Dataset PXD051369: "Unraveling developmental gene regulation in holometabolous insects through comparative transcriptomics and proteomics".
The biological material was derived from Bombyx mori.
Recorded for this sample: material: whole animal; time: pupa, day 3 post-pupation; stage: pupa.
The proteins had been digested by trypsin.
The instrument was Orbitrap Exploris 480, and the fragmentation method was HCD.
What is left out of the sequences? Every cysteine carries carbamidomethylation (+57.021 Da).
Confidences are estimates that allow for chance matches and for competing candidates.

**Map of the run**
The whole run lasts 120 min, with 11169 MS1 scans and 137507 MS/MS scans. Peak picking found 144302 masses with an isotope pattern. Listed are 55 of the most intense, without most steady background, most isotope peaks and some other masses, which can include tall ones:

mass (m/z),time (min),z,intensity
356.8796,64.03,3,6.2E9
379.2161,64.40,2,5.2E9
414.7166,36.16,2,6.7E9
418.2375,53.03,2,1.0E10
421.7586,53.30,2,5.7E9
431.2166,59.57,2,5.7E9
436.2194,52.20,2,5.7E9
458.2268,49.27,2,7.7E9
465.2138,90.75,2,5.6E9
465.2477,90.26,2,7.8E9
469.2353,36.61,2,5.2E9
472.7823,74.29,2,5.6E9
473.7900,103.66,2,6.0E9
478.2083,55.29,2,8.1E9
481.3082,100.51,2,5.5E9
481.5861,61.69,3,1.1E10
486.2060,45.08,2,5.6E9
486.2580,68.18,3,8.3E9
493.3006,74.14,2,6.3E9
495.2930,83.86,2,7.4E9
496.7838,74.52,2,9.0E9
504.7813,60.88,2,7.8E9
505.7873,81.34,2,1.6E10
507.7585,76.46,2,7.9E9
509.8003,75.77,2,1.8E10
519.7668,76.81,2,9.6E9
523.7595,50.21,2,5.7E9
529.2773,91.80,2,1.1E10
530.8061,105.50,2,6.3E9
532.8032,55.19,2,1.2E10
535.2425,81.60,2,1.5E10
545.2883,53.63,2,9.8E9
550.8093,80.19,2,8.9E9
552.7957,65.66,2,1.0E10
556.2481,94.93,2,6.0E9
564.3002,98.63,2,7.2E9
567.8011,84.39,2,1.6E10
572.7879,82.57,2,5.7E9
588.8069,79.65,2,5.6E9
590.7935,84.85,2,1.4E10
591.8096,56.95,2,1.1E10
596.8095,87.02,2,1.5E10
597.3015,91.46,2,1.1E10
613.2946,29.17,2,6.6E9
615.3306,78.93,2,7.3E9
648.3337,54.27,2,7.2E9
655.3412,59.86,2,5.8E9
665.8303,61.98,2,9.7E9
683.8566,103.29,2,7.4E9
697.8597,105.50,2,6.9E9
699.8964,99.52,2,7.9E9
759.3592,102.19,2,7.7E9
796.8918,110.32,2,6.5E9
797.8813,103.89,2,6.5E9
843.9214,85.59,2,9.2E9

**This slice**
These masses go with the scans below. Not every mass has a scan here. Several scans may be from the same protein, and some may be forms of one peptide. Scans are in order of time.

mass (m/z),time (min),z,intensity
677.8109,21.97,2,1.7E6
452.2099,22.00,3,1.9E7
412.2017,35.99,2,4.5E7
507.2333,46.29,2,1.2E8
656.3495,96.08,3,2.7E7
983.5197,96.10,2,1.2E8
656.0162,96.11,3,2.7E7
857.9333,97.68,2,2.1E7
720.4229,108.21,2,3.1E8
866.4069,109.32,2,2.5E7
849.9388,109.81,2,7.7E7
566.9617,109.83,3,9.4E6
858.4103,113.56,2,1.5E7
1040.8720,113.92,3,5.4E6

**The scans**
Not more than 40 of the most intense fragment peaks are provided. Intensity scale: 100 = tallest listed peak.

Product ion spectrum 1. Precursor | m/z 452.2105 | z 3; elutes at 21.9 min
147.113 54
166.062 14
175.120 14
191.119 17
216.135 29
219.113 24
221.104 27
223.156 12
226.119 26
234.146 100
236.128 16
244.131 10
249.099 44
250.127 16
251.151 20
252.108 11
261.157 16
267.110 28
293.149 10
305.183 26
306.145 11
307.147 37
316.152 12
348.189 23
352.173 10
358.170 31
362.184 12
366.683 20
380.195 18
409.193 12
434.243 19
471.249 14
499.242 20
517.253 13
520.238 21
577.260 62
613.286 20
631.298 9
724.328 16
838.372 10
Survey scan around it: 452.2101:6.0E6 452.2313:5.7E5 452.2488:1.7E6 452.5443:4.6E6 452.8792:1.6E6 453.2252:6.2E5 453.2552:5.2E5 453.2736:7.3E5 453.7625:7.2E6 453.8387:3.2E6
Suggested sequence: EHIHNFGGDSNK 99%
Source protein: Carboxylic ester hydrolase (100169705, B3GEF6)
Assignments: 147.113 y1+, 261.157 y2+, 348.189 y3+, 520.238 y5+, 577.260 y6+, 724.328 y7+, 838.372 y8+, 613.286 y11++, 267.110 b2+, 380.195 b3+, 517.253 b4+, 631.298 b5+, 316.152 b5++, 244.131 y2-NH3+, 252.108 y5-NH3++, 249.099 b2-H2O+, 362.184 b3-H2O+, 499.242 b4-H2O+, 250.127 b4-H2O++, 307.147 b5-H2O++, 409.193 b7-H2O++, 223.156 HI-CO internal, 251.151 HI internal

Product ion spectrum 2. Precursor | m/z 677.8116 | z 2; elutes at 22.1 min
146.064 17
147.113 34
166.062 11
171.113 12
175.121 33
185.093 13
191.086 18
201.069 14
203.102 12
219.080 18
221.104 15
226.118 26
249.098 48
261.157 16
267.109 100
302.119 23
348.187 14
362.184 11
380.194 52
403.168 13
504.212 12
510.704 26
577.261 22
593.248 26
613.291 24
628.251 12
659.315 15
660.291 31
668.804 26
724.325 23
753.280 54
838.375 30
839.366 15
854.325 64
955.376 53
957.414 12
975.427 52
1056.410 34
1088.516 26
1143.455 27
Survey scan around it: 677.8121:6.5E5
Same neutral mass as scan 1, at another charge and at about the same time. Recurring here: scan 1's b3+, y1+, y2+, y3+, y6+, y7+, y8+ and y11++.
Suggested sequence: EHIHNFGGDSNK 99%
Source protein: Carboxylic ester hydrolase (100169705, B3GEF6)
Assignments: 147.113 y1+, 261.157 y2+, 348.187 y3+, 577.261 y6+, 724.325 y7+, 838.375 y8+, 975.427 y9+, 1088.516 y10+, 613.291 y11++, 267.109 b2+, 380.194 b3+, 504.212 b9++, 957.414 y9-H2O+, 249.098 b2-H2O+, 362.184 b3-H2O+, 668.804 precursor-H2O++

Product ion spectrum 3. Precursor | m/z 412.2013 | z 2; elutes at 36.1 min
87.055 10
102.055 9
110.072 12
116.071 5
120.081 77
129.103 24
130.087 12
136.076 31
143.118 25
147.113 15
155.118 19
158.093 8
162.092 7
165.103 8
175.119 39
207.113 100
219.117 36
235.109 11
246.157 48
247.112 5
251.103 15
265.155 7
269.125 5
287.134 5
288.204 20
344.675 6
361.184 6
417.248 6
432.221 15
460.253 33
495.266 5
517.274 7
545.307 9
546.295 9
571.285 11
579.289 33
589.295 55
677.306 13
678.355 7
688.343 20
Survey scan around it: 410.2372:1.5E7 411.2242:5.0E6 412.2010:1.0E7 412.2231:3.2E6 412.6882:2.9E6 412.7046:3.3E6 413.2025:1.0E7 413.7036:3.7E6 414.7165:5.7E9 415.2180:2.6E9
Suggested sequence: SFEGVER 90%
Source protein: Carboxylic ester hydrolase (100169705, B3GEF6)
Assignments: 175.119 y1+, 460.253 y4+, 589.295 y5+, 235.109 b2+, 158.093 y1-NH3+, 287.134 y2-NH3+, 571.285 y5-H2O+, 207.113 a2+, 102.055 imm(E), 120.081 imm(F)
Further peaks fit a co-eluting peptide: M(ox)VFADAR/2 at m/z 413.20, with 246.157 y2+, 247.112 b2+, 361.184 y3+, 432.221 y4+, 579.289 y5+, 678.355 y6+

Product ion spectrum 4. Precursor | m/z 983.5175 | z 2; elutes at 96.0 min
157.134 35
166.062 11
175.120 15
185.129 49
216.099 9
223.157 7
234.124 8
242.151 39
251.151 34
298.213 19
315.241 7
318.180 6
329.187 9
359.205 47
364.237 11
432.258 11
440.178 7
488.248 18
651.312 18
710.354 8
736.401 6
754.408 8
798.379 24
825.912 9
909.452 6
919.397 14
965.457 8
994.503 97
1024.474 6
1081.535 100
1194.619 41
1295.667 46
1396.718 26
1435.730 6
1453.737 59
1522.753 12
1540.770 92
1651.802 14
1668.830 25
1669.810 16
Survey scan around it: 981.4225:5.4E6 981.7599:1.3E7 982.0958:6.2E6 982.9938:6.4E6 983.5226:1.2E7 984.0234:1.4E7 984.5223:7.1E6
Suggested sequence: AIIQSGTTLSPVFYEPSR 99%
Source protein: Carboxylic ester hydrolase (100169705, B3GEF6)
Assignments: 175.120 y1+, 359.205 y3+, 488.248 y4+, 651.312 y5+, 798.379 y6+, 994.503 y8+, 1081.535 y9+, 1194.619 y10+, 1295.667 y11+, 1396.718 y12+, 1453.737 y13+, 1540.770 y14+, 1668.830 y15+, 185.129 b2+, 298.213 b3+, 1435.730 y13-H2O+, 1522.753 y14-H2O+, 1651.802 y15-NH3+, 825.912 y15-H2O++, 754.408 b8-H2O+, 157.134 a2+, 216.099 QS internal, 242.151 IQ internal

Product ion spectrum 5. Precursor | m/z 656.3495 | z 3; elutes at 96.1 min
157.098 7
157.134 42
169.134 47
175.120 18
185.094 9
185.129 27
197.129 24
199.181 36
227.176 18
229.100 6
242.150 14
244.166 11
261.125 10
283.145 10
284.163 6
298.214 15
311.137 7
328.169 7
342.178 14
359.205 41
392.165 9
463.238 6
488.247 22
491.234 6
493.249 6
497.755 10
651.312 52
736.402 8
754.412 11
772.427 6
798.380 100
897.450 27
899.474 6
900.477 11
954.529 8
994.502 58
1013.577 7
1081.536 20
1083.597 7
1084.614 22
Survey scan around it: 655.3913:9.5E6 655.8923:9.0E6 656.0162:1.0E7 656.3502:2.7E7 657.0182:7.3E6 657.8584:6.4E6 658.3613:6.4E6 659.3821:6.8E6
Suggested sequence: AIIQSGTTLSPVFYEPSR selected as M+1 99%
Source protein: Carboxylic ester hydrolase (100169705, B3GEF6)
Assignments: 175.120 y1+, 359.205 y3+, 488.247 y4+, 651.312 y5+, 798.380 y6+, 897.450 y7+, 994.502 y8+, 497.755 y8++, 1081.536 y9+, 185.129 b2+, 298.214 b3+, 772.427 b8+, 342.178 y3-NH3+, 754.412 b8-H2O+, 954.529 b10-H2O+, 157.134 a2+, 157.098 SP-CO internal, 169.134 PV-CO internal, 185.094 SP internal, 197.129 PV internal, 199.181 II-CO internal, 227.176 II internal, 242.150 IQ internal, 283.145 FY-CO internal, 284.163 SPV internal, 311.137 FY internal

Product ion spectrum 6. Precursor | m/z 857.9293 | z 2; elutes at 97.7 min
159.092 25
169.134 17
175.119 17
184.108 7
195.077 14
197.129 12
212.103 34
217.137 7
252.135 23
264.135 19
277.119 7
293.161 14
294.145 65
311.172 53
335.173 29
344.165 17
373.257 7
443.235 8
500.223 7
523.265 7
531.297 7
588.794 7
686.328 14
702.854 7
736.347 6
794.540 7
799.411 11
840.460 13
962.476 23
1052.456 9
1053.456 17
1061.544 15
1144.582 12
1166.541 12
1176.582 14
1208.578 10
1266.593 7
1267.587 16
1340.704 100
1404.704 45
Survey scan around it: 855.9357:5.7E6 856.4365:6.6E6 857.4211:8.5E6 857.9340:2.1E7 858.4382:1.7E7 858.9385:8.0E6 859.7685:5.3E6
Suggested sequence: NPVPVM(ox)VYIYGGSFR 90%
Source protein: Carboxylic ester hydrolase (100169705, B3GEF6)
Assignments: 175.119 y1+, 523.265 y5+, 686.328 y6+, 799.411 y7+, 962.476 y8+, 1061.544 y9+, 1208.578 y10+, 1404.704 y12+, 702.854 y12++, 212.103 b2+, 311.172 b3+, 1144.582 y10-CH4SO+, 1340.704 y12-CH4SO+, 195.077 b2-NH3+, 293.161 b3-H2O+, 294.145 b3-NH3+, 184.108 a2+, 169.134 PV-CO internal, 197.129 PV internal, 344.165 PVM(ox) internal, 443.235 VPVM(ox) internal

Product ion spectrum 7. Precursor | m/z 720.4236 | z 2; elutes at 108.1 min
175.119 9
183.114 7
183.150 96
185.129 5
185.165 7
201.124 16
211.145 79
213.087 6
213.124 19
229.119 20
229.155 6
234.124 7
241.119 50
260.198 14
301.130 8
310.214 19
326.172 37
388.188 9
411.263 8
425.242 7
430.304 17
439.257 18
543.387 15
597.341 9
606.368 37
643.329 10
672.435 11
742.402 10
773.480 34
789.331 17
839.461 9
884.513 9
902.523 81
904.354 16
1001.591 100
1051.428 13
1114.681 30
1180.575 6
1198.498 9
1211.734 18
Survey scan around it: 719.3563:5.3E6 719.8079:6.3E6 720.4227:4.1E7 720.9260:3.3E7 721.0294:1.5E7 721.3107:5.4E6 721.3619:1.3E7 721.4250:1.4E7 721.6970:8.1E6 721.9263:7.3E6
Suggested sequence: IDPLVETELGLIK 99%
Source protein: Carboxylic ester hydrolase (100169705, B3GEF6)
Assignments: 260.198 y2+, 430.304 y4+, 543.387 y5+, 672.435 y6+, 773.480 y7+, 902.523 y8+, 1001.591 y9+, 1114.681 y10+, 1211.734 y11+, 606.368 y11++, 229.119 b2+, 326.172 b3+, 439.257 b4+, 884.513 y8-H2O+, 201.124 a2+, 411.263 a4+, 183.150 PL-CO internal, 211.145 PL internal, 213.087 DP internal, 310.214 PLV internal, 425.242 DPLV internal

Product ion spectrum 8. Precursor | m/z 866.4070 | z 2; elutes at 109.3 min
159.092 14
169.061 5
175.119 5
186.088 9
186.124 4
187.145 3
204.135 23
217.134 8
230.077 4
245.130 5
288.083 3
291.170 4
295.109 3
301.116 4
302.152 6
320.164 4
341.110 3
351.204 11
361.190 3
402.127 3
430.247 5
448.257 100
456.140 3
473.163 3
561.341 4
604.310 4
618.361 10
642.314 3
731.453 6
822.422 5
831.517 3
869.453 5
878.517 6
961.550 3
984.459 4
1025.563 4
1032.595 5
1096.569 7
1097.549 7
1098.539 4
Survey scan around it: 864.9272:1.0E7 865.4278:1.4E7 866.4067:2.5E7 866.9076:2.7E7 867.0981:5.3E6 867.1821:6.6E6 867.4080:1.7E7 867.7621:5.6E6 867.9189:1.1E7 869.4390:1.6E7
Suggested sequence: ANDGDYAM(ox)FLGIPFGK 99%
Source protein: Carboxylic ester hydrolase (100169705, B3GEF6)
Assignments: 204.135 y2+, 351.204 y3+, 448.257 y4+, 561.341 y5+, 618.361 y6+, 731.453 y7+, 878.517 y8+, 1025.563 y9+, 186.088 b2+, 301.116 b3+, 473.163 b5+, 186.124 y2-H2O+, 430.247 y4-H2O+, 961.550 y9-CH4SO+, 1032.595 y10-CH4SO+, 169.061 b2-NH3+, 341.110 b4-NH3+, 456.140 b5-NH3+, 217.134 PF-CO internal, 230.077 ND internal, 245.130 PF internal, 288.083 DGD internal, 295.109 M(ox)F internal, 302.152 PFG internal, 402.127 NDGD internal

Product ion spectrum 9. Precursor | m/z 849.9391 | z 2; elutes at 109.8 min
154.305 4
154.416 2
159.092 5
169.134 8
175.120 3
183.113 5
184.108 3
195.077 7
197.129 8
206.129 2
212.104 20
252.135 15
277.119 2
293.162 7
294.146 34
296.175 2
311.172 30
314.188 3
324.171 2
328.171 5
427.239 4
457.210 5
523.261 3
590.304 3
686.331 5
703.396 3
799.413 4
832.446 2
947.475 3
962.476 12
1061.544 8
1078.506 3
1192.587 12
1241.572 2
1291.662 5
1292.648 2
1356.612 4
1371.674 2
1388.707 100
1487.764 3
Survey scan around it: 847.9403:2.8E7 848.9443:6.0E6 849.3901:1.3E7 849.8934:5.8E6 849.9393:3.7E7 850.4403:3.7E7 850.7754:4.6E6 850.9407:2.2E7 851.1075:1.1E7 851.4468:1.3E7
Compared with scan 6, the neutral mass is about 15.98 Da lighter. The peaks in common include that scan's b2+, b3+, y1+, y5+, y6+, y7+, y8+ and y9+. Shifted by that mass: that scan's y10+ to 1192.587, y12+ to 1388.707.
Suggested sequence: NPVPVMVYIYGGSFR 99%
Source protein: Carboxylic ester hydrolase (100169705, B3GEF6)
Assignments: 175.120 y1+, 523.261 y5+, 686.331 y6+, 799.413 y7+, 962.476 y8+, 1061.544 y9+, 1192.587 y10+, 1291.662 y11+, 1388.707 y12+, 1487.764 y13+, 212.104 b2+, 311.172 b3+, 1371.674 y12-NH3+, 195.077 b2-NH3+, 293.162 b3-H2O+, 294.146 b3-NH3+, 184.108 a2+, 169.134 PV-CO internal, 197.129 PV internal, 328.171 PVM internal, 427.239 VPVM internal, 590.304 PVMVY internal

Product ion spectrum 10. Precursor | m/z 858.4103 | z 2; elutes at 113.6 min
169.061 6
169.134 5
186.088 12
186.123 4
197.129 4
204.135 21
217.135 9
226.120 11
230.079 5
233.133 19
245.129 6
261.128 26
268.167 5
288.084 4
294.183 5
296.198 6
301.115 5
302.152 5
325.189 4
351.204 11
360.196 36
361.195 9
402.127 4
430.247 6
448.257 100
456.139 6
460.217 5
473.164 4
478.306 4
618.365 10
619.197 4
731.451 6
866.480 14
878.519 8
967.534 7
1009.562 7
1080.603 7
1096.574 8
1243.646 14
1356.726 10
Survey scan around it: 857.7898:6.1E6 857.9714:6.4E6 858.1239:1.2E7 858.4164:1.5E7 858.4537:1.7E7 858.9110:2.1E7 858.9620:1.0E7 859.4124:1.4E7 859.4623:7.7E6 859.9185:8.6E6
Compared with scan 8, this peptide measures about 15.99 Da lighter. Recurring here: that scan's b3+, b5+, y2+, y3+, y4+, y6+, y7+ and y8+. Moved by the same mass: that scan's y9+ to 1009.562.
Suggested sequence: ANDGDYAMFLGIPFGK 99%
Source protein: Carboxylic ester hydrolase (100169705, B3GEF6)
Assignments: 204.135 y2+, 351.204 y3+, 448.257 y4+, 618.365 y6+, 731.451 y7+, 878.519 y8+, 1009.562 y9+, 1080.603 y10+, 1243.646 y11+, 186.088 b2+, 301.115 b3+, 473.164 b5+, 186.123 y2-H2O+, 430.247 y4-H2O+, 169.061 b2-NH3+, 456.139 b5-NH3+, 619.197 b6-NH3+, 217.135 PF-CO internal, 230.079 ND internal, 245.129 PF internal, 268.167 GIP internal, 288.084 DGD internal, 302.152 PFG internal, 402.127 NDGD internal

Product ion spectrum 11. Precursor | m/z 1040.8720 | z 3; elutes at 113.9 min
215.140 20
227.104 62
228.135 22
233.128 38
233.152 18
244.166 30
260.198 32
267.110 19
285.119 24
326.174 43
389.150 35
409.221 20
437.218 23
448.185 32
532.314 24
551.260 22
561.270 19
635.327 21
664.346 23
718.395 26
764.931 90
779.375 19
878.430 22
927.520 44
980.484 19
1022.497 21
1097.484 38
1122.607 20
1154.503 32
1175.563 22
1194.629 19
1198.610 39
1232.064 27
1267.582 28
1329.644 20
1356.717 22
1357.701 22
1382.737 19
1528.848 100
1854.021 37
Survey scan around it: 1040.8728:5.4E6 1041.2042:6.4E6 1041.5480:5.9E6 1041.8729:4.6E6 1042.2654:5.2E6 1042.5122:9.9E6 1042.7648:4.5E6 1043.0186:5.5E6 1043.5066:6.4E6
Suggested sequence: LGPYGFMCLDIPEVPGNQGFKDQLLALK 60%; else other 40%
Source protein: Carboxylic ester hydrolase (100169705, B3GEF6), if the peptide is right
Assignments: 260.198 y2+, 1528.848 y14+, 764.931 y14++, 1854.021 y17+, 927.520 y17++, 635.327 b6+, 1154.503 b10+, 1267.582 b11+, 326.174 DIP internal, 389.150 CLD internal

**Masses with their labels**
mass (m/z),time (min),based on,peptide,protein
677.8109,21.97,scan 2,EHIHNFGGDSNK,Carboxylic ester hydrolase (B3GEF6)
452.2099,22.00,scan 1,EHIHNFGGDSNK,Carboxylic ester hydrolase (B3GEF6)
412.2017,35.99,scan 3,SFEGVER,Carboxylic ester hydrolase (B3GEF6)
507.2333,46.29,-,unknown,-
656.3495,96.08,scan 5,AIIQSGTTLSPVFYEPSR selected as M+1,Carboxylic ester hydrolase (B3GEF6)
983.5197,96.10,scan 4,AIIQSGTTLSPVFYEPSR,Carboxylic ester hydrolase (B3GEF6)
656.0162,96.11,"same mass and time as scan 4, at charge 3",AIIQSGTTLSPVFYEPSR,Carboxylic ester hydrolase (B3GEF6)
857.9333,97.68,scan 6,NPVPVM(ox)VYIYGGSFR,Carboxylic ester hydrolase (B3GEF6)
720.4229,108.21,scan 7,IDPLVETELGLIK,Carboxylic ester hydrolase (B3GEF6)
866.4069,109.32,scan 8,ANDGDYAM(ox)FLGIPFGK,Carboxylic ester hydrolase (B3GEF6)
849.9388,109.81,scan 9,NPVPVMVYIYGGSFR,Carboxylic ester hydrolase (B3GEF6)
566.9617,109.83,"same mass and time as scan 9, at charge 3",NPVPVMVYIYGGSFR,Carboxylic ester hydrolase (B3GEF6)
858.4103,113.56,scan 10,ANDGDYAMFLGIPFGK,Carboxylic ester hydrolase (B3GEF6)
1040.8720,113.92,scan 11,LGPYGFMCLDIPEVPGNQGFKDQLLALK (uncertain),"Carboxylic ester hydrolase (B3GEF6), if the peptide is right"

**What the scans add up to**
- Scans 1, 2, 3, 4, 5, 6, 7, 8, 9 and 10: 6 peptides of Carboxylic ester hydrolase (100169705, B3GEF6). These scans cover residues 27-39, 43-58, 118-132, 191-202, 230-247 and 299-305 of its 550 residues. Scan 11 may belong here too.